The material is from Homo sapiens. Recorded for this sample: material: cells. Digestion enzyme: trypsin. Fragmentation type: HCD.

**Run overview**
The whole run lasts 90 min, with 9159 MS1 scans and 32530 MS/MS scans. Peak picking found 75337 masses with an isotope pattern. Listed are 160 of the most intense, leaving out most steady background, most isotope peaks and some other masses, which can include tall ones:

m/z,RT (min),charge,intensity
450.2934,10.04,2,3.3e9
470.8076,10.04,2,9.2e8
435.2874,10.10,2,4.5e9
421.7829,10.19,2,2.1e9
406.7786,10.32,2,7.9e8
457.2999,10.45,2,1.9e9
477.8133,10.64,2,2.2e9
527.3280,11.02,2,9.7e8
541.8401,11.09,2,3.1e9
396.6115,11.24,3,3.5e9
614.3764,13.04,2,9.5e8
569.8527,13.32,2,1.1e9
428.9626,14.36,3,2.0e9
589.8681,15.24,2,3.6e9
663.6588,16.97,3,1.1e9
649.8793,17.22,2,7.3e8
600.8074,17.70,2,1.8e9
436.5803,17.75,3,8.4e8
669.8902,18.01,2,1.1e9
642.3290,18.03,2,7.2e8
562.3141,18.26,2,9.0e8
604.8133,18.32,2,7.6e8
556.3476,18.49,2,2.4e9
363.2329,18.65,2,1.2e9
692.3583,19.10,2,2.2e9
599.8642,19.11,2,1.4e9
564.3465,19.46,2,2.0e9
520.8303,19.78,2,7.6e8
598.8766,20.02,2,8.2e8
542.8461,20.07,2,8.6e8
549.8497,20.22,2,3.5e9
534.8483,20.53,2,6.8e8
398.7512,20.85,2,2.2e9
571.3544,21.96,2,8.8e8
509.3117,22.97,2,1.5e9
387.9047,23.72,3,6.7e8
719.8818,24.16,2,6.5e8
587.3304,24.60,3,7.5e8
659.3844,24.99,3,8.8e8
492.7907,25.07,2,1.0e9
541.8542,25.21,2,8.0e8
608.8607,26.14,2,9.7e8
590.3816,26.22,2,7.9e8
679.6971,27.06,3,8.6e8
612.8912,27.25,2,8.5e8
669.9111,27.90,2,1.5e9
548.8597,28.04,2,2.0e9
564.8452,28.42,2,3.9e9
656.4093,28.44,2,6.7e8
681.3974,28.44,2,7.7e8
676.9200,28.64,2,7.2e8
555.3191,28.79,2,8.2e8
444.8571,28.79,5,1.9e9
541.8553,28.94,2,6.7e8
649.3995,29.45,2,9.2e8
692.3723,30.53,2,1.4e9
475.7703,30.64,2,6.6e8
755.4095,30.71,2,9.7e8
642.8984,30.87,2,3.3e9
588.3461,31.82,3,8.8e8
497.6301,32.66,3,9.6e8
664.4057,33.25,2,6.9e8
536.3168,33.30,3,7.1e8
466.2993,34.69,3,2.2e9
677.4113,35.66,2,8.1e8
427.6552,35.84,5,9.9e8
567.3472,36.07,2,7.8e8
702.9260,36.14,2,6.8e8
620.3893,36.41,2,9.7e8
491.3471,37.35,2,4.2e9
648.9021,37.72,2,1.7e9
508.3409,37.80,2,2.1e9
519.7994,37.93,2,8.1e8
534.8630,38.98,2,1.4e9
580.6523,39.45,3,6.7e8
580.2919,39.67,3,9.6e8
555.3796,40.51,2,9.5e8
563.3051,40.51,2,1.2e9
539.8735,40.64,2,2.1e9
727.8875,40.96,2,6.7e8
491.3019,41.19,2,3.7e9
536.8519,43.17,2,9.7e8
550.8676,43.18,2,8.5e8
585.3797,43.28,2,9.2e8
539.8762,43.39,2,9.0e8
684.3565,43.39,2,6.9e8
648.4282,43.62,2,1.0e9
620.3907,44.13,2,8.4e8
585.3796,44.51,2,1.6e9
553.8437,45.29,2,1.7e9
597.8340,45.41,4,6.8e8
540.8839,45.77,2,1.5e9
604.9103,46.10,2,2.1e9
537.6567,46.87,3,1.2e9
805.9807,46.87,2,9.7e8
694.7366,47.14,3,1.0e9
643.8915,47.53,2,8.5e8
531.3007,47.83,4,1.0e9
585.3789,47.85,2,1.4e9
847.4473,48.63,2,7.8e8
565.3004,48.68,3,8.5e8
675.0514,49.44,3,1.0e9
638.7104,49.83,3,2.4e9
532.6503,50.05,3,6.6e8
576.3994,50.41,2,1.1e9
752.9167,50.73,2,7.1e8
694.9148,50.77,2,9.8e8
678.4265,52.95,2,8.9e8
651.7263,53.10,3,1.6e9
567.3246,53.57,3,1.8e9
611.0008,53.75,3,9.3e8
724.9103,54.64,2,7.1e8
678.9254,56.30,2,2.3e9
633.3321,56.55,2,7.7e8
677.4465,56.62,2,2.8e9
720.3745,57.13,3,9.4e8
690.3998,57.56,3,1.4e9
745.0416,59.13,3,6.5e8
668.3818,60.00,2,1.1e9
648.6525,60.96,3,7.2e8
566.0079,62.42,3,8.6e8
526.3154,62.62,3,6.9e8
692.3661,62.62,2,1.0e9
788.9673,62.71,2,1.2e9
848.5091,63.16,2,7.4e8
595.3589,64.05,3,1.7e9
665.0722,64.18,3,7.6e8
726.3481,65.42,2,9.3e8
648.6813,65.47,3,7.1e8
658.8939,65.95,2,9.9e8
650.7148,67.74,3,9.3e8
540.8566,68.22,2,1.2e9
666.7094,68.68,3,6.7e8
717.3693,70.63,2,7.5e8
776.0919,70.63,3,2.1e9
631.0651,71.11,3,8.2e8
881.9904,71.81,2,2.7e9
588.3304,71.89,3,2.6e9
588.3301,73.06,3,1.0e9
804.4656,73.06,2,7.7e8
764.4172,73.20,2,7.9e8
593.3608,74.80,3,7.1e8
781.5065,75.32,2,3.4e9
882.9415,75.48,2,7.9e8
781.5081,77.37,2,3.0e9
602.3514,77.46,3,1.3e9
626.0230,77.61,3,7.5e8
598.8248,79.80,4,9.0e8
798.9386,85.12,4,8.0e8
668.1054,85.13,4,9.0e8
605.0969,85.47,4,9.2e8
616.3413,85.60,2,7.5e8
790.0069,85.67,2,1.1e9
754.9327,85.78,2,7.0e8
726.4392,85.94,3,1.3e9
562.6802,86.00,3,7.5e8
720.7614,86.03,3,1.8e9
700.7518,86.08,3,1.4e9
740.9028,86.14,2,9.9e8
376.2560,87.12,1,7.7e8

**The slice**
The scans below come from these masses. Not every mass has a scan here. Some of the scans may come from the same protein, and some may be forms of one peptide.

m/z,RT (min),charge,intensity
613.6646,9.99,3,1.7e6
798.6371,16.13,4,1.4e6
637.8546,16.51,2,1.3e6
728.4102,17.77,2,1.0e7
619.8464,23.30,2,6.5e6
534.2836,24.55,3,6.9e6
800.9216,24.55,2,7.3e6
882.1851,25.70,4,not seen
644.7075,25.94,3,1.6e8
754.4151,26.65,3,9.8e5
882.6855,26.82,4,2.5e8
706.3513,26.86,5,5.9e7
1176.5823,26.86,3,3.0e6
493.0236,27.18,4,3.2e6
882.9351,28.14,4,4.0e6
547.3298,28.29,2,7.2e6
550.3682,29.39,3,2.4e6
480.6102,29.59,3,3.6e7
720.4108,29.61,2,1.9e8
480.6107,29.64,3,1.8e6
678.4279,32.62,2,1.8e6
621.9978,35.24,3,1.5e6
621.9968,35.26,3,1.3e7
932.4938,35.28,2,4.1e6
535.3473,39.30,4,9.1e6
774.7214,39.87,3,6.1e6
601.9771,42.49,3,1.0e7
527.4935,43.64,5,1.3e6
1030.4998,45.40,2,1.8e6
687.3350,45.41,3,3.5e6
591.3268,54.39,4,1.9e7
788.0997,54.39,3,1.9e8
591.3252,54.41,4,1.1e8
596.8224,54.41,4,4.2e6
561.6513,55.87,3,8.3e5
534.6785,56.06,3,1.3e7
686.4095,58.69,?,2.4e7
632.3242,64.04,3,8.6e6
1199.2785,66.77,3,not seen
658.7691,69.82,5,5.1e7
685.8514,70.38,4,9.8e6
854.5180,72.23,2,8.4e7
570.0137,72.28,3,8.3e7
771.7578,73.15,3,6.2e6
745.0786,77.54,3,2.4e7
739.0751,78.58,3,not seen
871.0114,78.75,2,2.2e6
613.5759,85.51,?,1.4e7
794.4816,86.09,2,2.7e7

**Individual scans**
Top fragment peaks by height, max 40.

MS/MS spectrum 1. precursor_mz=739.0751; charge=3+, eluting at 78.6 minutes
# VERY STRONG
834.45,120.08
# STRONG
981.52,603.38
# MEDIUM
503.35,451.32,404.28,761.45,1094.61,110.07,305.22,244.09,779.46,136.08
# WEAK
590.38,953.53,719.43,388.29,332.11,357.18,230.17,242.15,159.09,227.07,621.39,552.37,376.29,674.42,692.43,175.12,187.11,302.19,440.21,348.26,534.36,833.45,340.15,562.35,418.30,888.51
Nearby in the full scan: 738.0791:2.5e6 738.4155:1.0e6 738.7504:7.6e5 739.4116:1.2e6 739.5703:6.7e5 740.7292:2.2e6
Call: (tmtpro)-VVSEDFLQDVSAS(-h2o)TK(tmtpro) [tentative]; (tmtpro)-VVSEDFLQDVSAST(-h2o)K(tmtpro) [doubtful]
Positional isomers that this scan does not fully resolve.
Annotated peaks, taking the likeliest candidate: immonium F = 120.08, int VS = 187.11, int LQ = 242.15, int QD = 244.09, y3-H2O++ = 302.19, intact tag = 305.22, int SED = 332.11, int LQD = 357.18, a1 = 376.29, b1 = 404.28, y1 = 451.32, b2 = 503.35, y2-H2O = 534.36, y2 = 552.37, b3 = 590.38, y3-H2O = 603.38, y3 = 621.39, y4-H2O = 674.42, y4 = 692.43, b4 = 719.43, y5-H2O = 761.45, y5 = 779.46, b5 = 834.45, a6 = 953.53, b6 = 981.52, b7 = 1094.61

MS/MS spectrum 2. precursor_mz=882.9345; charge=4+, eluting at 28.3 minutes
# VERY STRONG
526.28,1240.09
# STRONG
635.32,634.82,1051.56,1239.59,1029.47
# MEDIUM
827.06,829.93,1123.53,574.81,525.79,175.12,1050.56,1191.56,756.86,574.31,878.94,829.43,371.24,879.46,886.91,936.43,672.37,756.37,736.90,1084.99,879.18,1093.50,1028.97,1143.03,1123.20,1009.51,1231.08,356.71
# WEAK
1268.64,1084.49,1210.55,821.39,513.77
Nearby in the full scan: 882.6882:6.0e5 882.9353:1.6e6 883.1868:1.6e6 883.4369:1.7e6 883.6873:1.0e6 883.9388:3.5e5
Call: (tmtpro)-RPQYSNPPVQ(deam)GEVMEGADNQGAGEQGRPVR [doubtful]; (tmtpro)-RPQYSNPPVQGEVMEGADN(deam)QGAGEQGRPVR [doubtful]; (tmtpro)-RPQYSNPPVQGEVMEGADNQ(deam)GAGEQGRPVR [doubtful]; (tmtpro)-RPQYSN(deam)PPVQGEVMEGADNQGAGEQGRPVR [doubtful]
Positional isomers that this scan does not fully resolve.
Annotated peaks, taking the likeliest candidate: y1 = 175.12, y6++ = 356.71, y3 = 371.24, y10++ = 513.77, b6++ = 525.79, b7++ = 574.31, b7++ isotope = 574.81, y12++ = 634.82, y12++ isotope = 635.32, b9++ = 672.37, b10++ = 736.90, y15++ = 756.37, y15++ isotope = 756.86, y24+++ = 827.06, b12++ = 829.93, b13++ = 879.46, y20++ = 1028.97, y20++ isotope = 1029.47, b6 = 1050.56, y21-H2O++ = 1084.49, y21-NH3++ = 1084.99, y21++ = 1093.50, y22++ = 1143.03, y23++ = 1191.56, y24-H2O++ = 1231.08, y24++ = 1240.09, y12 = 1268.64

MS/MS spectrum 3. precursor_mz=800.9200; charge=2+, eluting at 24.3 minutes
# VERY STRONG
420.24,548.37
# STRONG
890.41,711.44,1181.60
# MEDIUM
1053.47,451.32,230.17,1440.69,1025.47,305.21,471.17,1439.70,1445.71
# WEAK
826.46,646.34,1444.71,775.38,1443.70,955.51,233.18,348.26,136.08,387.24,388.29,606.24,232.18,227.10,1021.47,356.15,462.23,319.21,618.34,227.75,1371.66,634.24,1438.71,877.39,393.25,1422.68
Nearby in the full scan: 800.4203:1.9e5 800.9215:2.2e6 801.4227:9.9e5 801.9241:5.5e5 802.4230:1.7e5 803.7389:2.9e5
Call: (tmtpro)-DPEEDYPK(tmtpro) [confident]
Annotated peaks: immonium Y = 136.08, int PE = 227.10, intact tag = 305.21, int PEE = 356.15, b1 = 420.24, y1 = 451.32, int PEED = 471.17, y2 = 548.37, a3 = 618.34, int PEEDY = 634.24, b3 = 646.34, y3 = 711.44, b4 = 775.38, y4 = 826.46, b5 = 890.41, y5 = 955.51, a6 = 1025.47, b6 = 1053.47, y7 = 1181.60

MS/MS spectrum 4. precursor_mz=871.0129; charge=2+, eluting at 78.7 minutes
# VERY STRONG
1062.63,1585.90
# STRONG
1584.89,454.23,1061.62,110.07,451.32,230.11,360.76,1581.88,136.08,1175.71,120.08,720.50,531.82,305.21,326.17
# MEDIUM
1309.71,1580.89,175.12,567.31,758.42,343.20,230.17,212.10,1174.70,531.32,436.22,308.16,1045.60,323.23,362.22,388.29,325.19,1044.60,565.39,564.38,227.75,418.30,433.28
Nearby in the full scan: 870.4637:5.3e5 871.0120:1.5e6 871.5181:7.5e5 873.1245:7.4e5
Call: unassigned

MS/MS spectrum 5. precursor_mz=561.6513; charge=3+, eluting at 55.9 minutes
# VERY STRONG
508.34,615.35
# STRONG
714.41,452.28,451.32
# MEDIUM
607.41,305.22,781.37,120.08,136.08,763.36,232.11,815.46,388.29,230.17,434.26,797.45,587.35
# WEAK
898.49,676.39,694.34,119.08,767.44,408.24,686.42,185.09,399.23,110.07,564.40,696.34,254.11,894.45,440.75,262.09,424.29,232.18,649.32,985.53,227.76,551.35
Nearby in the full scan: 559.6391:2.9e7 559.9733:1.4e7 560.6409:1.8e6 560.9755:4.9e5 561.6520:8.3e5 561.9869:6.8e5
Call: (tmtpro)-FYVTTC(cam)VGK(tmtpro) [confident]
Annotated peaks: immonium F = 120.08, immonium Y = 136.08, int TC(cam) = 262.09, intact tag = 305.22, a1 = 424.29, y1 = 451.32, b1 = 452.28, y2 = 508.34, a2 = 587.35, y3 = 607.41, b2 = 615.35, a3 = 686.42, b3 = 714.41, y4 = 767.44, b4-H2O = 797.45, b4 = 815.46, b5-H2O = 898.49

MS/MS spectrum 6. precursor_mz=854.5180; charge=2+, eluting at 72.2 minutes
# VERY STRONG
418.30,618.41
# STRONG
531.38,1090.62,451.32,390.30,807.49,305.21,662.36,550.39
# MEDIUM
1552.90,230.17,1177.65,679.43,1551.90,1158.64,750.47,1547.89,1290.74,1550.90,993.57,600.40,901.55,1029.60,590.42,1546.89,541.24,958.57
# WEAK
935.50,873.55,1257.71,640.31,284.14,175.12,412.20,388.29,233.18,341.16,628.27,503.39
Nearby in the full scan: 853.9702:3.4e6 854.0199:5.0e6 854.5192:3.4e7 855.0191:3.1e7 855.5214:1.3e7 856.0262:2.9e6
Call: (tmtpro)-ILSPWGAEVK(tmtpro) [confident]
Annotated peaks: int PW = 284.14, intact tag = 305.21, int PWG = 341.16, a1 = 390.30, int PWGA = 412.20, b1 = 418.30, y1 = 451.32, a2 = 503.39, b2 = 531.38, int PWGAE = 541.24, y2 = 550.39, a3 = 590.42, b3-H2O = 600.40, b3 = 618.41, int PWGAEV = 640.31, y3 = 679.43, y4 = 750.47, y5 = 807.49, a5 = 873.55, b5 = 901.55, b6 = 958.57, y6 = 993.57, b7 = 1029.60, y7 = 1090.62, b8 = 1158.64, y8 = 1177.65, b9 = 1257.71, y9 = 1290.74

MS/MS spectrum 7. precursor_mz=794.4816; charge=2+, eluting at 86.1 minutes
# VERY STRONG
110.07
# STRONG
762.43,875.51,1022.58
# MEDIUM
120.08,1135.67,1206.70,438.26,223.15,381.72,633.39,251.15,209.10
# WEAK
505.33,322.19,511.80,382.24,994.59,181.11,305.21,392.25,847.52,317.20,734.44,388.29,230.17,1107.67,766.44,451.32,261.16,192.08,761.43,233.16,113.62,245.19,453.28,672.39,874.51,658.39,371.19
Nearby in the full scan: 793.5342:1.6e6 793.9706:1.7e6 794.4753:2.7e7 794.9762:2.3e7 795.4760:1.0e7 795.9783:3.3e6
Call: (tmtpro)-SLQELFLAHIL [fairly confident]
Annotated peaks: immonium H = 110.07, immonium F = 120.08, int AH-CO = 181.11, int AH = 209.10, int HI-CO = 223.15, int LF-CO = 233.16, y2 = 245.19, int HI = 251.15, int LF = 261.16, intact tag = 305.21, int LAH = 322.19, int LQE = 371.19, y3 = 382.24, b1 = 392.25, y4 = 453.28, b2 = 505.33, b3 = 633.39, b9++ = 672.39, a4 = 734.44, b4 = 762.43, a5 = 847.52, b5 = 875.51, a6 = 994.59, b6 = 1022.58, a7 = 1107.67, b7 = 1135.67, b8 = 1206.70

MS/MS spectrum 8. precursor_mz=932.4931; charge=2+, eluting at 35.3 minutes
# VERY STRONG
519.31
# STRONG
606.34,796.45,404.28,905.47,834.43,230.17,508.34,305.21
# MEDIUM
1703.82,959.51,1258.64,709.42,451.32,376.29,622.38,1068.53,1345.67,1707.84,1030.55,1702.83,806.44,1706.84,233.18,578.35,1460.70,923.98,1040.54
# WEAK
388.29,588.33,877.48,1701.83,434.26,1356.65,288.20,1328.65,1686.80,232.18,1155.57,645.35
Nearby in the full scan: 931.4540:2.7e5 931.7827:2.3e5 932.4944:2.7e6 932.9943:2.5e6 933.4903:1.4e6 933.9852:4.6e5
Call: (tmtpro)-VDSPMAYSSNGK(tmtpro) [confident]
Annotated peaks: intact tag = 305.21, a1 = 376.29, b1 = 404.28, y1 = 451.32, y2 = 508.34, b2 = 519.31, a3 = 578.35, b3-H2O = 588.33, b3 = 606.34, y3 = 622.38, y4 = 709.42, y5 = 796.45, a5 = 806.44, b5 = 834.43, a6 = 877.48, b6 = 905.47, precursor-NH3++ = 923.98, y6 = 959.51, y7 = 1030.55, a7 = 1040.54, b7 = 1068.53, b8 = 1155.57, y9 = 1258.64, y10-NH3 = 1328.65, y10 = 1345.67, b10 = 1356.65, y11 = 1460.70

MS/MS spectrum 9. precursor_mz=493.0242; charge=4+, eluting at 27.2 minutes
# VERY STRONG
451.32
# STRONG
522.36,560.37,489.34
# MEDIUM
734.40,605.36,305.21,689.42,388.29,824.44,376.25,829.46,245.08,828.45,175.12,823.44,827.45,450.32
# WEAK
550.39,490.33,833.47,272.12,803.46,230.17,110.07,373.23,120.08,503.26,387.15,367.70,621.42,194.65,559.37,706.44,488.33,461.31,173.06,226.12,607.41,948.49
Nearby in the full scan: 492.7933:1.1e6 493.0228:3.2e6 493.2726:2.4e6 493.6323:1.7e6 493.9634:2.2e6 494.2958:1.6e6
Call: K(tmtpro)GDEVDGVDEVAK(tmtpro) [fairly confident]; (tmtpro)-KGDEVDGVDEVAK(tmtpro) [doubtful]
Positional isomers that this scan does not fully resolve.
Annotated peaks, taking the likeliest candidate: int VDG = 272.12, intact tag = 305.21, b4++ = 367.70, int DGVD = 387.15, y1 = 451.32, b2 = 490.33, b7++ = 503.26, y2 = 522.36, b3 = 605.36, y3 = 621.42, b4 = 734.40, b5 = 833.47, b6 = 948.49

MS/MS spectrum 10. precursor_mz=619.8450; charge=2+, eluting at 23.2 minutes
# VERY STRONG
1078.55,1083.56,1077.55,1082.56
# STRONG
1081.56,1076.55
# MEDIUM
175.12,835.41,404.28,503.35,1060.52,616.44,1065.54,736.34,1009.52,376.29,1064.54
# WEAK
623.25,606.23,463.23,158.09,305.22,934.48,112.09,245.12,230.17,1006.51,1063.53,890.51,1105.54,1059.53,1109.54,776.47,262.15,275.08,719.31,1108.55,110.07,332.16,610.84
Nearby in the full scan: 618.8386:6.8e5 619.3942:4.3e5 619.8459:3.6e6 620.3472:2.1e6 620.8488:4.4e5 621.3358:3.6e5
Call: (tmtpro)-VVLC(cam)GGSSR [confident]
Annotated peaks: immonium R-NH3 = 112.09, y1-NH3 = 158.09, y1 = 175.12, y2-NH3 = 245.12, y2 = 262.15, int C(cam)GG = 275.08, intact tag = 305.22, y3-NH3 = 332.16, a1 = 376.29, b1 = 404.28, y5 = 463.23, b2 = 503.35, y6-NH3 = 606.23, precursor-H2O++ = 610.84, b3 = 616.44, y6 = 623.25, y7-NH3 = 719.31, y7 = 736.34, b4 = 776.47, y8 = 835.41, b6 = 890.51

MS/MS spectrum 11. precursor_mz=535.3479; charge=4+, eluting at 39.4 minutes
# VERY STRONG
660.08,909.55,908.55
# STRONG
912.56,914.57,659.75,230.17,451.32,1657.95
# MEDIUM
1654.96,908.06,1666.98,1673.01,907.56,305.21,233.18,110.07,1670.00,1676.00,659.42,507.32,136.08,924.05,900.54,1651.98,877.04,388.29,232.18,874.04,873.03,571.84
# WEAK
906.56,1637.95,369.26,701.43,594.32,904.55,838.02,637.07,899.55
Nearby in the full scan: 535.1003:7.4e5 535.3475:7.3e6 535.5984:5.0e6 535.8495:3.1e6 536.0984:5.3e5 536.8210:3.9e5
Call: (tmtpro)-K(tmtpro)FEEIK(tmtpro)K(tmtpro) [fairly confident]
Annotated peaks: intact tag = 305.21, b1++ = 369.26, y1 = 451.32, b3++ = 507.32, b4++ = 571.84, y6++ = 701.43

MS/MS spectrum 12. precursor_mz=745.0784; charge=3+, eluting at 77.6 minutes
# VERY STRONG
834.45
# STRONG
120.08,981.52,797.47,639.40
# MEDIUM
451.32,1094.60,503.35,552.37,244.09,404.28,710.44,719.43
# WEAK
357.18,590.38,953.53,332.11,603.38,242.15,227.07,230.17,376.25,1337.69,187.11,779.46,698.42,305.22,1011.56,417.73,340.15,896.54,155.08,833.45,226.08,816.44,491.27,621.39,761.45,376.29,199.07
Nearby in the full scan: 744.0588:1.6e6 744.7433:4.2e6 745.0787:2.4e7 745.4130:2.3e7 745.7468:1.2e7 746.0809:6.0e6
Call: (tmtpro)-VVSEDFLQDVSASTK(tmtpro) [confident]
Annotated peaks: immonium F = 120.08, int VS = 187.11, int LQ = 242.15, int QD = 244.09, intact tag = 305.22, int SED = 332.11, int LQD = 357.18, a1 = 376.29, b1 = 404.28, y1 = 451.32, b2 = 503.35, y2 = 552.37, b3 = 590.38, y3-H2O = 621.39, y3 = 639.40, y4 = 710.44, b4 = 719.43, y5-H2O = 779.46, y5 = 797.47, b5-H2O = 816.44, b5 = 834.45, y6 = 896.54, a6 = 953.53, b6 = 981.52, y7 = 1011.56, b7 = 1094.60, b9 = 1337.69

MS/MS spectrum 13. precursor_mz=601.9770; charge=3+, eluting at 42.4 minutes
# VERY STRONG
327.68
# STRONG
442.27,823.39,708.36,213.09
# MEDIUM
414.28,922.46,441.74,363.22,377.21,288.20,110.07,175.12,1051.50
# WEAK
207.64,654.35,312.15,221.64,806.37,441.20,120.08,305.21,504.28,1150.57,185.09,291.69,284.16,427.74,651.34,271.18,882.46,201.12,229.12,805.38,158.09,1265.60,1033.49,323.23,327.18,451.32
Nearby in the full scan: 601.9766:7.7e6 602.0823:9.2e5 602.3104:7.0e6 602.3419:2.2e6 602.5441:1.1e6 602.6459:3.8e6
Call: (tmtpro)-HPDVEVDGFSELR [confident]
Annotated peaks: immonium H = 110.07, immonium F = 120.08, y1-NH3 = 158.09, y1 = 175.12, int PD-CO = 185.09, int VE-CO = 201.12, int PD = 213.09, b1++ = 221.64, int VE = 229.12, y2-NH3 = 271.18, y2 = 288.20, intact tag = 305.21, int PDV = 312.15, b3++ = 327.68, b4++ = 377.21, a1 = 414.28, int PDVE = 441.20, b5++ = 441.74, b1 = 442.27, y4 = 504.28, y5 = 651.34, b3 = 654.35, y6 = 708.36, y7-H2O = 805.38, y7-NH3 = 806.37, y7 = 823.39, b5 = 882.46, y8 = 922.46, y9-H2O = 1033.49, y9 = 1051.50, y10 = 1150.57, y11 = 1265.60

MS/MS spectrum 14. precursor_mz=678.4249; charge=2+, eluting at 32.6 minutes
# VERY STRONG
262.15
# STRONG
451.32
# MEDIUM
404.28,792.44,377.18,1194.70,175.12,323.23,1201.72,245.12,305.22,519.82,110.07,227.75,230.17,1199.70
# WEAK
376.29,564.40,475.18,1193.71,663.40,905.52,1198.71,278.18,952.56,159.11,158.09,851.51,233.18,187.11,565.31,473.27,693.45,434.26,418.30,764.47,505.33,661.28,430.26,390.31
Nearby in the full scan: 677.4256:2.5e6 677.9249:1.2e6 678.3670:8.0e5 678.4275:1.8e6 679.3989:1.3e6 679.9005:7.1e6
Call: (tmtpro)-VTSAEIK(tmtpro) [fairly confident]
Annotated peaks: intact tag = 305.22, a1 = 376.29, b1 = 404.28, y1 = 451.32, b2 = 505.33, y2 = 564.40, b4 = 663.40, y3 = 693.45, y4 = 764.47, b5 = 792.44, y5 = 851.51, b6 = 905.52, y6 = 952.56

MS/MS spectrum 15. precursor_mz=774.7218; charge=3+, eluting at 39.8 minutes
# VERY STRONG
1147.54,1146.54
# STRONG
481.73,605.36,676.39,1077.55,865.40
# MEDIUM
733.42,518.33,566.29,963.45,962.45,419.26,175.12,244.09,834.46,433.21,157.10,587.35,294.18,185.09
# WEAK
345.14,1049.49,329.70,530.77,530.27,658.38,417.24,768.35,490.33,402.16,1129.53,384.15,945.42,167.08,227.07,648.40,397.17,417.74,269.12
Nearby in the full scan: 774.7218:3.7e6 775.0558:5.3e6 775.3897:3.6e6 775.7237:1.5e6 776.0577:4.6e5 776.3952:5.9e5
Call: (tmtpro)-NVSAGTQDVPSPPSDYVER [confident]
Annotated peaks: int PS-CO = 157.10, int PS-H2O = 167.08, y1 = 175.12, int PS = 185.09, int QD = 244.09, int TQD = 345.14, int PPSD = 397.17, int GTQD = 402.16, b1 = 419.26, y7++ = 433.21, y8++ = 481.73, a2 = 490.33, b2 = 518.33, y4 = 566.29, b3-H2O = 587.35, b3 = 605.36, a4 = 648.40, b4-H2O = 658.38, b4 = 676.39, b5 = 733.42, y6 = 768.35, b6 = 834.46, y7 = 865.40, y8-NH3 = 945.42, y8 = 962.45, y8 isotope = 963.45, y9 = 1049.49, b8 = 1077.55, y10 = 1146.54, y10 isotope = 1147.54

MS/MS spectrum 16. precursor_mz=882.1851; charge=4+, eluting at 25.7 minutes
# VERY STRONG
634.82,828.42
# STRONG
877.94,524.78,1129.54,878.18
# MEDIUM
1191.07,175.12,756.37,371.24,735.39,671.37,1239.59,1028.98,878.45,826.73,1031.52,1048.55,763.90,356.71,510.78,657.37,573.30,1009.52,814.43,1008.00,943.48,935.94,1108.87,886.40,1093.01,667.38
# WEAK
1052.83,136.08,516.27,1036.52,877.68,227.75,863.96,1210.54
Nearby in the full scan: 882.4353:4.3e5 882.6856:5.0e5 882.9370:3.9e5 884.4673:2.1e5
Call: (tmtpro)-RP(ox)QYS(-h2o)NPPVQGEVMEGADNQGAGEQGRPVR [tentative]
Annotated peaks: immonium Y = 136.08, y1 = 175.12, y6++ = 356.71, y3 = 371.24, b6-NH3++ = 516.27, b6++ = 524.78, b7++ = 573.30, y12++ = 634.82, b9++ = 671.37, b10++ = 735.39, y15++ = 756.37, b11++ = 763.90, y24+++ = 826.73, b12++ = 828.42, precursor-H2O++++ = 877.68, y17++ = 886.40, y18++ = 935.94, b14++ = 943.48, b15++ = 1008.00, y10-NH3 = 1009.52, y20++ = 1028.98, b6-NH3 = 1031.52, b16++ = 1036.52, b6 = 1048.55, y21++ = 1093.01, b18++ = 1129.54, y23++ = 1191.07, y24++ = 1239.59

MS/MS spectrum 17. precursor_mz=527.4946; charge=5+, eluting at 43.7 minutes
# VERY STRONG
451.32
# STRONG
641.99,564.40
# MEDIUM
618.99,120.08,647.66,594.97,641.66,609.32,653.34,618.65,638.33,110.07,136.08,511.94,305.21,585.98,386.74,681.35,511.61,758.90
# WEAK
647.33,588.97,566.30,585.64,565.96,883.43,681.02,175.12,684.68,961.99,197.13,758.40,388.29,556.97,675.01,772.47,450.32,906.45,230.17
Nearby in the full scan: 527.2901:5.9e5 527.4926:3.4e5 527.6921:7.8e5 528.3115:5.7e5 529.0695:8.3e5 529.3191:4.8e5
Call: (tmtpro)-NREELGFRPEYSASQLK(tmtpro) with an M+1 precursor [tentative]
Annotated peaks: immonium F = 120.08, immonium Y = 136.08, intact tag = 305.21, y1 = 451.32, b10+++ = 511.61, b10+++ isotope = 511.94, y2 = 564.40, b11+++ = 565.96, b11+++ isotope = 566.30, b12+++ = 594.97, b13+++ = 618.65, b13+++ isotope = 618.99, b14+++ = 647.66, b10-NH3++ = 758.40, b10-NH3++ isotope = 758.90, b14-H2O++ = 961.99

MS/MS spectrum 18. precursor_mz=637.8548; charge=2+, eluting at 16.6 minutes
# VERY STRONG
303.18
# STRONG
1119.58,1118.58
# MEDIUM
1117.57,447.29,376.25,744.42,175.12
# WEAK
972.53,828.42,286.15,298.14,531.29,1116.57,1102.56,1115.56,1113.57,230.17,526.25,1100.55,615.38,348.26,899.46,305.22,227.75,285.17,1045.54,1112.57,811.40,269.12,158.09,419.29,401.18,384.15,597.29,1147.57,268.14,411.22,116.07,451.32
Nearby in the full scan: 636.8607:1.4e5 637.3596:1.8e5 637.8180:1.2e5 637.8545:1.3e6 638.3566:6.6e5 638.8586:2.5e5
Call: (tmtpro)-AAPAEIDQR [confident]
Annotated peaks: y1-NH3 = 158.09, y1 = 175.12, y2-H2O = 285.17, y2-NH3 = 286.15, int PAE = 298.14, y2 = 303.18, intact tag = 305.22, a1 = 348.26, b1 = 376.25, y3-NH3 = 401.18, int PAEI = 411.22, a2 = 419.29, b2 = 447.29, int PAEID = 526.25, y4 = 531.29, b4 = 615.38, b5 = 744.42, y7-NH3 = 811.40, y7 = 828.42, y8 = 899.46, b7 = 972.53

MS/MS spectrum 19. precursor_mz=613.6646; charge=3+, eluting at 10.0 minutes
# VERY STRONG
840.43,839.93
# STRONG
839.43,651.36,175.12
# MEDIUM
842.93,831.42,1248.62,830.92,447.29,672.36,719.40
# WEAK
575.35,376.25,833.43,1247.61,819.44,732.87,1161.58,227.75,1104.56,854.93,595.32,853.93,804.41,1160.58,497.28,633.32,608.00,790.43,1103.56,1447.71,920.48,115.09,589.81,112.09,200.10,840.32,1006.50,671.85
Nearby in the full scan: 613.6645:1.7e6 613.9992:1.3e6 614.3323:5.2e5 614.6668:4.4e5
Call: (tmtpro)-AAQSGPSERPGPPQR [confident]
Annotated peaks: immonium R-NH3 = 112.09, y1 = 175.12, b1 = 376.25, b2 = 447.29, y4 = 497.28, b3 = 575.35, precursor-NH3+++ = 608.00, y6 = 651.36, b11++ = 671.85, b5 = 719.40, y7-NH3 = 790.43, y9-NH3 = 1006.50, y10-NH3 = 1103.56, y11-NH3 = 1160.58, y11-NH3 isotope = 1161.58, y12-NH3 = 1247.61

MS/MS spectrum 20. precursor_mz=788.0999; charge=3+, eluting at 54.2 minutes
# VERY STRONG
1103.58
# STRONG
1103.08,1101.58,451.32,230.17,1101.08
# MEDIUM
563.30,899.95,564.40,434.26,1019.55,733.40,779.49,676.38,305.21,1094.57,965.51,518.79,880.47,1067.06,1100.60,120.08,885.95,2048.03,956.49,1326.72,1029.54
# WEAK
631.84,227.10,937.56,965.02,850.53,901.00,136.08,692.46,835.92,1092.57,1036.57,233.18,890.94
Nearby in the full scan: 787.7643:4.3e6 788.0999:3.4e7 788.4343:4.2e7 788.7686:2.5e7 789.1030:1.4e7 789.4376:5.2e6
Call: (tmtpro)-EELGFRPEYSASQLK(tmtpro) [confident]
Annotated peaks: immonium F = 120.08, immonium Y = 136.08, int PE = 227.10, intact tag = 305.21, b1 = 434.26, y1 = 451.32, b6++ = 518.79, b2 = 563.30, y2 = 564.40, b8++ = 631.84, b3 = 676.38, y3 = 692.46, b4 = 733.40, y4 = 779.49, b12++ = 835.92, y5 = 850.53, b5 = 880.47, b13-H2O++ = 890.94, b13++ = 899.95, y6 = 937.56, b14++ = 956.49, y14++ = 965.02, b6-NH3 = 1019.55, b6 = 1036.57, y9 = 1326.72

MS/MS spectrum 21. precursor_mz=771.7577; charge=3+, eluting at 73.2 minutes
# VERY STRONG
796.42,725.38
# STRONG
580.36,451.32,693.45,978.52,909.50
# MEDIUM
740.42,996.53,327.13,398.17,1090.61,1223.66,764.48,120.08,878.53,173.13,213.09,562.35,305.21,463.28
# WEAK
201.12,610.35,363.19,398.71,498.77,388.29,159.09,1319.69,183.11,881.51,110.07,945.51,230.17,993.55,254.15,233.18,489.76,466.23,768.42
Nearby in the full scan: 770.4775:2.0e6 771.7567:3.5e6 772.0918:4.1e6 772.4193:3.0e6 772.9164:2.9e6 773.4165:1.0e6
Call: (tmtpro)-GTFDAISLNPDNAIEK(tmtpro) [confident]
Annotated peaks: immonium F = 120.08, int IS-CO = 173.13, int IS-H2O = 183.11, int IS = 201.12, int PD = 213.09, intact tag = 305.21, int NPD = 327.13, int PDNA = 398.17, y1 = 451.32, b2 = 463.28, y2-H2O = 562.35, y2 = 580.36, b3 = 610.35, y3 = 693.45, b4 = 725.38, y4 = 764.48, a5 = 768.42, b5 = 796.42, y5 = 878.53, a6 = 881.51, b6 = 909.50, b7-H2O = 978.52, y6 = 993.55, b7 = 996.53, y7 = 1090.61, b9 = 1223.66

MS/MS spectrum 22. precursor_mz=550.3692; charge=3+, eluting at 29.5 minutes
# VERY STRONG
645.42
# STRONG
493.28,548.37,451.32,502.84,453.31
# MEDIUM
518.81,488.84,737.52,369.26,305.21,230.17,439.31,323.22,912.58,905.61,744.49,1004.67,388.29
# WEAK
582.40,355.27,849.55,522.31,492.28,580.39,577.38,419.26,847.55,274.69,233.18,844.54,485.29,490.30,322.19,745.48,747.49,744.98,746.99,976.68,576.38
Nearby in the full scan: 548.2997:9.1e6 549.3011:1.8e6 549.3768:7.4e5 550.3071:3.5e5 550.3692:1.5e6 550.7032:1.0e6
Call: (tmtpro)-K(tmtpro)PAVPPK(tmtpro) [confident]
Annotated peaks: y2++ = 274.69, intact tag = 305.21, y3++ = 323.22, b1++ = 369.26, y1 = 451.32, b3++ = 453.31, b4++ = 502.84, y2 = 548.37, y3 = 645.42, b1 = 737.52, y4 = 744.49, b3 = 905.61, y6 = 912.58, a4 = 976.68, b4 = 1004.67

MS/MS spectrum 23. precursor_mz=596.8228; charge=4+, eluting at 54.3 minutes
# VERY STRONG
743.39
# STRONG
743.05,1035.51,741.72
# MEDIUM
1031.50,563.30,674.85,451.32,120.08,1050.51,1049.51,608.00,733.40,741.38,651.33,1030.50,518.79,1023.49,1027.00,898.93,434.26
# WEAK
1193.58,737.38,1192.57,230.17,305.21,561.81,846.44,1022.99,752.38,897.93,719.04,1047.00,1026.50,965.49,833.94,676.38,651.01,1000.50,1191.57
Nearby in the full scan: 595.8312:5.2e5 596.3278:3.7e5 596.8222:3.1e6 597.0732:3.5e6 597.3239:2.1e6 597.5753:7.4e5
Call: (tmtpro)-EELGFRPEYSASQLK(tmtpro) + a sodium ion in place of a proton (+21.982 Da) (site open) [tentative]
Annotated peaks: immonium F = 120.08, intact tag = 305.21, b1 = 434.26, y1 = 451.32, b6++ = 518.79, b2 = 563.30, y13+++ = 608.00, y14+++ = 651.01, y9++ = 674.85, b3 = 676.38, b4 = 733.40, y12-NH3++ = 846.44

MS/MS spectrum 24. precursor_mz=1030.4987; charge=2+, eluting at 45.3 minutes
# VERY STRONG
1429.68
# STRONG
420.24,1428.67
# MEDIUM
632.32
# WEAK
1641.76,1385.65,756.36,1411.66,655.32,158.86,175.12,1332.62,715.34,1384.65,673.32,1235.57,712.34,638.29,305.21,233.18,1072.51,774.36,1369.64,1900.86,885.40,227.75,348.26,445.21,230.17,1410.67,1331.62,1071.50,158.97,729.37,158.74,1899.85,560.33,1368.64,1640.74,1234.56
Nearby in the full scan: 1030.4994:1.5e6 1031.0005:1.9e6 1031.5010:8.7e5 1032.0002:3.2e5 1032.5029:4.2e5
Call: (tmtpro)-DPDPPYSVETPYGYR [confident]
Annotated peaks: y1 = 175.12, intact tag = 305.21, b1 = 420.24, int PPYS = 445.21, b3 = 632.32, y5-NH3 = 638.29, y5 = 655.32, int PPYSVE = 673.32, b4 = 729.37, y6 = 756.36, y7 = 885.40, y9 = 1071.50, y10 = 1234.56, y11 = 1331.62, y12-H2O = 1410.67, y12-NH3 = 1411.66, y12 = 1428.67, y14 = 1640.74

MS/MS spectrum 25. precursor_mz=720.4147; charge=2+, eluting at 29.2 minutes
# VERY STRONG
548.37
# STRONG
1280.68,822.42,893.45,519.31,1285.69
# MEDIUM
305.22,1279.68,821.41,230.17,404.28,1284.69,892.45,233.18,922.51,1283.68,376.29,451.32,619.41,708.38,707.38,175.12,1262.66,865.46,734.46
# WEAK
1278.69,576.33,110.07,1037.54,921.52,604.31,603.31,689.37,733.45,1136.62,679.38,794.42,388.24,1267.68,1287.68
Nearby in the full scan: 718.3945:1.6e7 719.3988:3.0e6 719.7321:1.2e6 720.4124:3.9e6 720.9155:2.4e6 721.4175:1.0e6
Call: (tmtpro)-VDGMNAPK(tmtpro) [confident]
Annotated peaks: intact tag = 305.22, a1 = 376.29, b1 = 404.28, y1 = 451.32, b2 = 519.31, y2 = 548.37, b3 = 576.33, y3 = 619.41, a4 = 679.38, b4-H2O = 689.37, b4 = 707.38, y4 = 733.45, b5 = 821.41, b6 = 892.45, y6 = 921.52

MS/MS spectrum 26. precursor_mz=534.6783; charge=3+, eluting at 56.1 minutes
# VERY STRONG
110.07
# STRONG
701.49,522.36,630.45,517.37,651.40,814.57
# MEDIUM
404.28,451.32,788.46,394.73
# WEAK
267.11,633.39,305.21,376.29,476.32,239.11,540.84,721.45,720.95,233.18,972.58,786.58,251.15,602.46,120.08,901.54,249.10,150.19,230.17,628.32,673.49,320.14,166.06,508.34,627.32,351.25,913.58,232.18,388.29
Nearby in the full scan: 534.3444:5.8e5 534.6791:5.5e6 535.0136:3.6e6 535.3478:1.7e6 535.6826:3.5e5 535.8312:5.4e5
Call: (tmtpro)-VLIALHEAK(tmtpro) [confident]
Annotated peaks: immonium H = 110.07, int HE-CO = 239.11, int HE-H2O = 249.10, int LH = 251.15, int HE = 267.11, intact tag = 305.21, a1 = 376.29, y4++ = 394.73, b1 = 404.28, y1 = 451.32, b6++ = 476.32, b2 = 517.37, y2 = 522.36, b7++ = 540.84, a3 = 602.46, b3 = 630.45, y3-H2O = 633.39, y3 = 651.40, a4 = 673.49, b4 = 701.49, a5 = 786.58, y4 = 788.46, b5 = 814.57, y5 = 901.54, y6 = 972.58

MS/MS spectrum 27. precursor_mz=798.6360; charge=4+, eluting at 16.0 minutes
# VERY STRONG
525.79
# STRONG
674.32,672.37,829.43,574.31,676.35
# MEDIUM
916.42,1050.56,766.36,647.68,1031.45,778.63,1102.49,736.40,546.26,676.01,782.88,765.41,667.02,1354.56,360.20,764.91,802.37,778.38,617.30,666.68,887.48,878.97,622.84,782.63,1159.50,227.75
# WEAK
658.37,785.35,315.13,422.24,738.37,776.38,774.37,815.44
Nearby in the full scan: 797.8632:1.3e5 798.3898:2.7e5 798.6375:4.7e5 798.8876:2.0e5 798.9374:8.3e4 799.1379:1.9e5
Call: (tmtpro)-RPQYSNPPVQGEVM(ox)EGADNQGAGEQGR [confident]
Annotated peaks: int QGE = 315.13, y3 = 360.20, int PPVQ = 422.24, b6++ = 525.79, y5 = 546.26, b7++ = 574.31, y6 = 617.30, b8++ = 622.84, b9++ = 672.37, y7 = 674.32, b10++ = 736.40, b11++ = 764.91, b11++ isotope = 765.41, precursor-CH4SO++++ = 782.63, precursor-CH4SO++++ isotope = 782.88, y8-NH3 = 785.35, y8 = 802.37, b12++ = 829.43, b13++ = 878.97, y9 = 916.42, y10 = 1031.45, b6 = 1050.56, y11 = 1102.49, y12 = 1159.50

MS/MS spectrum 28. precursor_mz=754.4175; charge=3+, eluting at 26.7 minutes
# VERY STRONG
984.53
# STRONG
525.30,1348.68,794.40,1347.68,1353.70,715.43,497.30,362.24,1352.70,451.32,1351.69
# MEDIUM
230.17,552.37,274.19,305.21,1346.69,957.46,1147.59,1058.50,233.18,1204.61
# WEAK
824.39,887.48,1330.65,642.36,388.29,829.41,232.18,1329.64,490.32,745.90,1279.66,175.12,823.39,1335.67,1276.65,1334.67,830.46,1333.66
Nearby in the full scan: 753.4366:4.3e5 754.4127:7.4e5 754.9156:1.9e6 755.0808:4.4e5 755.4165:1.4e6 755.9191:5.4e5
Call: (tmtpro)-K(tmtpro)LEPC(cam)DSNEEK(tmtpro) [tentative]; (tmtpro)-PGM(ox)ERQNRRPGPGGK(tmtpro) [doubtful]
More than one sequence is compatible with the scan.
Annotated peaks, taking the likeliest candidate: intact tag = 305.21, y1 = 451.32, b3++ = 490.32

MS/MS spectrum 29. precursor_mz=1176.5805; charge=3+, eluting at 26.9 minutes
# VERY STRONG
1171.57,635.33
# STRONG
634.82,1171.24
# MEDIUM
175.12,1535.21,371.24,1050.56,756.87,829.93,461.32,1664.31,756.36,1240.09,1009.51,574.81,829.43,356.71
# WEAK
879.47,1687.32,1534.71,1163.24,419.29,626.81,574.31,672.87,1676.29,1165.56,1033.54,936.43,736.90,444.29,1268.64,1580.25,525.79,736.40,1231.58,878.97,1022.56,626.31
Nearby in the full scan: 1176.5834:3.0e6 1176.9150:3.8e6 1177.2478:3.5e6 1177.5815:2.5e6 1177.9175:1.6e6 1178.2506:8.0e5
Compared with scan 27, the neutral mass is about 336.20 Da heavier. The peaks in common include that scan's b6, b6++, b7++, b10++, b12++ and b13++.
Call: (tmtpro)-RPQYSNPPVQGEVMEGADNQGAGEQGRPVR [fairly confident]
Annotated peaks: y1 = 175.12, y6++ = 356.71, y3 = 371.24, b1 = 461.32, b6++ = 525.79, b7++ = 574.31, b7++ isotope = 574.81, y12-NH3++ = 626.31, y12-NH3++ isotope = 626.81, y12++ = 634.82, y12++ isotope = 635.33, b10++ = 736.40, b10++ isotope = 736.90, y15++ = 756.36, y15++ isotope = 756.87, b12++ = 829.43, b12++ isotope = 829.93, b13++ = 878.97, b13++ isotope = 879.47, y10-NH3 = 1009.51, a6 = 1022.56, b6-NH3 = 1033.54, b6 = 1050.56, y12 = 1268.64

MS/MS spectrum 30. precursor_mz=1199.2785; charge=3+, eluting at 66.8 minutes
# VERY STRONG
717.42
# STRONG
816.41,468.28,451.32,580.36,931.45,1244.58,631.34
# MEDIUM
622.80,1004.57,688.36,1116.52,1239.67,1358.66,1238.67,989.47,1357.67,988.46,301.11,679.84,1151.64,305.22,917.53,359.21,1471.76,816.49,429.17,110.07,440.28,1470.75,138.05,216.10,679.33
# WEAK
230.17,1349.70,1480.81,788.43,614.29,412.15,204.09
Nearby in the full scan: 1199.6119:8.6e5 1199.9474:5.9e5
Call: (tmtpro)-YYGQN(deam)GQQILSASQDGTLQSFSTVHEK(tmtpro) [confident]
Annotated peaks: immonium H = 110.07, int SQ = 216.10, int GQN(deam) = 301.11, intact tag = 305.22, y3++ = 359.21, int QN(deam)GQ = 429.17, a1 = 440.28, y1 = 451.32, b1 = 468.28, y2 = 580.36, b2 = 631.34, b3 = 688.36, y3 = 717.42, a4 = 788.43, b4 = 816.41, y4 = 816.49, y5 = 917.53, b5 = 931.45, b6 = 988.46, b6 isotope = 989.47, y6 = 1004.57, b7 = 1116.52, y7 = 1151.64, y8 = 1238.67, y8 isotope = 1239.67, b8 = 1244.58, y9-NH3 = 1349.70, b9 = 1357.67, b9 isotope = 1358.66, b10 = 1470.75, b10 isotope = 1471.76

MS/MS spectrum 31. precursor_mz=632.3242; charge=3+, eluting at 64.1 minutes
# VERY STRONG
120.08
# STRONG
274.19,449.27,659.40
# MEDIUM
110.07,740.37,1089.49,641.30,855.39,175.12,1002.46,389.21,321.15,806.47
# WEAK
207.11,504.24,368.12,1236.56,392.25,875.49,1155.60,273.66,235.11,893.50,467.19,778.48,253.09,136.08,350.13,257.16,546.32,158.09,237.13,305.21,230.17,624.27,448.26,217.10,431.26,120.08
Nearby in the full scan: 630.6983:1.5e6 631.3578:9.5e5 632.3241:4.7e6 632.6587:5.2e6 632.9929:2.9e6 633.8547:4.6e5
Call: (tmtpro)-SGPLFSFDVHDDVR [confident]
Annotated peaks: immonium H = 110.07, immonium F = 120.08, y1-NH3 = 158.09, y1 = 175.12, int FS-CO = 207.11, int FS-H2O = 217.10, int FS = 235.11, int VH = 237.13, int HD = 253.09, y2-NH3 = 257.16, y2 = 274.19, intact tag = 305.21, y5++ = 321.15, int SFD = 350.13, int HDD = 368.12, y3 = 389.21, b1 = 392.25, b2-H2O = 431.26, b2 = 449.27, int DVHD = 467.19, y4 = 504.24, b3 = 546.32, y5-NH3 = 624.27, y5 = 641.30, b4 = 659.40, y6 = 740.37, a5 = 778.48, b5 = 806.47, y7 = 855.39, b6-H2O = 875.49, b6 = 893.50, y8 = 1002.46, y9 = 1089.49, b8 = 1155.60, y10 = 1236.56

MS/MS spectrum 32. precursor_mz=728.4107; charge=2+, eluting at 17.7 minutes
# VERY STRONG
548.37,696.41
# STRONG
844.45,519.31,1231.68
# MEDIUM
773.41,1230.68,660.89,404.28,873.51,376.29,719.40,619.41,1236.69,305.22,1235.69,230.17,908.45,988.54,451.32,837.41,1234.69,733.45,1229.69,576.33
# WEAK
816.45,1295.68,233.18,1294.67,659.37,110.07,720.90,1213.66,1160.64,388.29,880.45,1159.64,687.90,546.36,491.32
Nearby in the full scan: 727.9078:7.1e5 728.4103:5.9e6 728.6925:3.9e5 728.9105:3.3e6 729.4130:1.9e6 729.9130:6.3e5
Compared with scan 25, the neutral mass is about 15.99 Da heavier. Recurring here: scan 25's b1, b2, b3, y1, y2, y3 and y4. Moved by the same mass: scan 25's b5 to 837.41, b6 to 908.45.
Call: (tmtpro)-VDGM(ox)NAPK(tmtpro) [confident]
Annotated peaks: intact tag = 305.22, a1 = 376.29, b1 = 404.28, y1 = 451.32, a2 = 491.32, b2 = 519.31, y2 = 548.37, b3 = 576.33, y3 = 619.41, b4-CH4SO = 659.37, precursor-CH4SO++ = 696.41, precursor-H2O++ = 719.40, y4 = 733.45, b5-CH4SO = 773.41, b5 = 837.41, b6-CH4SO = 844.45, y6-CH4SO = 873.51, a6 = 880.45, b6 = 908.45, y7-CH4SO = 988.54

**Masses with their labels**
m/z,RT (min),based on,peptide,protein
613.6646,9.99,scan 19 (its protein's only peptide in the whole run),(tmtpro)-AAQSGPSERPGPPQR,ADAM15 (rests on one peptide)
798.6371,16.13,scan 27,(tmtpro)-RPQYSNPPVQGEVM(ox)EGADNQGAGEQGR,YBX1
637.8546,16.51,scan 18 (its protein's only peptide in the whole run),(tmtpro)-AAPAEIDQR,SATB2 (rests on one peptide)
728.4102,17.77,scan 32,(tmtpro)-VDGM(ox)NAPK(tmtpro),EIF4B
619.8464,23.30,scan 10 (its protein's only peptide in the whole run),(tmtpro)-VVLC(cam)GGSSR,HSPA14 (rests on one peptide)
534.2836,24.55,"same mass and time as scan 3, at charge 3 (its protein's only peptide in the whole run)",(tmtpro)-DPEEDYPK(tmtpro),ASH2L (rests on one peptide)
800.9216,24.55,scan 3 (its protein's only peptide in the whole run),(tmtpro)-DPEEDYPK(tmtpro),ASH2L (rests on one peptide)
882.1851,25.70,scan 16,(tmtpro)-RP(ox)QYS(-h2o)NPPVQGEVMEGADNQGAGEQGRPVR (only a guess),"YBX1, if the peptide is right"
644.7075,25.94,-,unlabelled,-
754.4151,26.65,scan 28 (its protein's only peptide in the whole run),(tmtpro)-K(tmtpro)LEPC(cam)DSNEEK(tmtpro) (uncertain),"AXIN1, if the peptide is right (rests on one peptide)"
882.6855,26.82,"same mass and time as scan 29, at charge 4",(tmtpro)-RPQYSNPPVQGEVMEGADNQGAGEQGRPVR,YBX1
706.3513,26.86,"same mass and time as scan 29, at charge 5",(tmtpro)-RPQYSNPPVQGEVMEGADNQGAGEQGRPVR,YBX1
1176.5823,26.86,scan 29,(tmtpro)-RPQYSNPPVQGEVMEGADNQGAGEQGRPVR,YBX1
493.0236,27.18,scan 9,K(tmtpro)GDEVDGVDEVAK(tmtpro) (site uncertain),PARP1
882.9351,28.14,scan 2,(tmtpro)-RPQYSNPPVQ(deam)GEVMEGADNQGAGEQGRPVR (only a guess),"YBX1, if the peptide is right"
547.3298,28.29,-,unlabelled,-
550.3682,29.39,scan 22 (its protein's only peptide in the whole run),(tmtpro)-K(tmtpro)PAVPPK(tmtpro),HS1BP3 (rests on one peptide)
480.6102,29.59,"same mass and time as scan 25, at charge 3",(tmtpro)-VDGMNAPK(tmtpro),EIF4B
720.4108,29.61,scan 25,(tmtpro)-VDGMNAPK(tmtpro),EIF4B
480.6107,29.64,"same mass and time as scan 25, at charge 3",(tmtpro)-VDGMNAPK(tmtpro),EIF4B
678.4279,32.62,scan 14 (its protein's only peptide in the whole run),(tmtpro)-VTSAEIK(tmtpro),AFAP1L2 (rests on one peptide)
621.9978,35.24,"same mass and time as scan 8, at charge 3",(tmtpro)-VDSPMAYSSNGK(tmtpro),OCLN
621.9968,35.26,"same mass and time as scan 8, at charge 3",(tmtpro)-VDSPMAYSSNGK(tmtpro),OCLN
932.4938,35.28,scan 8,(tmtpro)-VDSPMAYSSNGK(tmtpro),OCLN
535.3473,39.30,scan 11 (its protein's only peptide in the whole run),(tmtpro)-K(tmtpro)FEEIK(tmtpro)K(tmtpro),NFXL1 (rests on one peptide)
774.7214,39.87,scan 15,(tmtpro)-NVSAGTQDVPSPPSDYVER,OCLN
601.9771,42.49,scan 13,(tmtpro)-HPDVEVDGFSELR,PARP1
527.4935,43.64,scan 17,(tmtpro)-NREELGFRPEYSASQLK(tmtpro) with an M+1 precursor (only a guess),"PARP1, if the peptide is right"
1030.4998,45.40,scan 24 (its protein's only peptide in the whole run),(tmtpro)-DPDPPYSVETPYGYR,KANK2 (rests on one peptide)
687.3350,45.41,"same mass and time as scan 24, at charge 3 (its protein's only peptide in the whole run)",(tmtpro)-DPDPPYSVETPYGYR,KANK2 (rests on one peptide)
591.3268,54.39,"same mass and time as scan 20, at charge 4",(tmtpro)-EELGFRPEYSASQLK(tmtpro),PARP1
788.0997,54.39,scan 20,(tmtpro)-EELGFRPEYSASQLK(tmtpro),PARP1
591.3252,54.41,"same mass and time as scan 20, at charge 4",(tmtpro)-EELGFRPEYSASQLK(tmtpro),PARP1
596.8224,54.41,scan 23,(tmtpro)-EELGFRPEYSASQLK(tmtpro) + a sodium ion in place of a proton (+21.982 Da) (site open) (only a guess),"PARP1, if the peptide is right"
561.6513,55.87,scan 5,(tmtpro)-FYVTTC(cam)VGK(tmtpro),WDR36
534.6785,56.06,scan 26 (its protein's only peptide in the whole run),(tmtpro)-VLIALHEAK(tmtpro),"C3 of Bos taurus, a contaminant (rests on one peptide)"
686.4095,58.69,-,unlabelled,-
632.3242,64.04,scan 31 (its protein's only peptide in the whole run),(tmtpro)-SGPLFSFDVHDDVR,FAM50B (rests on one peptide)
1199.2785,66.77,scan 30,(tmtpro)-YYGQN(deam)GQQILSASQDGTLQSFSTVHEK(tmtpro),WDR36
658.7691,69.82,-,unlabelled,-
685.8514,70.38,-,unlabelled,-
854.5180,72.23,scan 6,(tmtpro)-ILSPWGAEVK(tmtpro),PARP1
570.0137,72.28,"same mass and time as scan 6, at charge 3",(tmtpro)-ILSPWGAEVK(tmtpro),PARP1
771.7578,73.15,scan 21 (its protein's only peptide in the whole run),(tmtpro)-GTFDAISLNPDNAIEK(tmtpro),EEF1AKMT2 (rests on one peptide)
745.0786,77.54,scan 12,(tmtpro)-VVSEDFLQDVSASTK(tmtpro),PARP1
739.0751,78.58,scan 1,(tmtpro)-VVSEDFLQDVSAS(-h2o)TK(tmtpro) (site uncertain),PARP1
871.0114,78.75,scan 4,unlabelled,-
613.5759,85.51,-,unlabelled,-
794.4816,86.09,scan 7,(tmtpro)-SLQELFLAHIL,PARP1

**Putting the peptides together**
- Scans 1, 6, 7, 9, 12, 13 and 20: 6 peptides of Poly [ADP-ribose] polymerase 1 (PARP1, P09874). These scans cover residues 66-78, 168-182, 209-221 and 453-486 of its 1014 residues. Scans 17 and 23 may belong here too.
- Scans 5 and 30: 2 peptides of WD repeat-containing protein 36 (WDR36, Q8NI36). These scans cover residues 40-48 and 331-357 of its 895 residues.
- Scans 8 and 15: 2 peptides of Occludin (OCLN, Q16625). These scans cover residues 300-330 of its 522 residues.
- Scans 27 and 29: 2 peptides of Y-box-binding protein 1 (YBX1, P67809). These scans cover residues 205-234 of its 324 residues. Scans 2 and 16 may belong here too.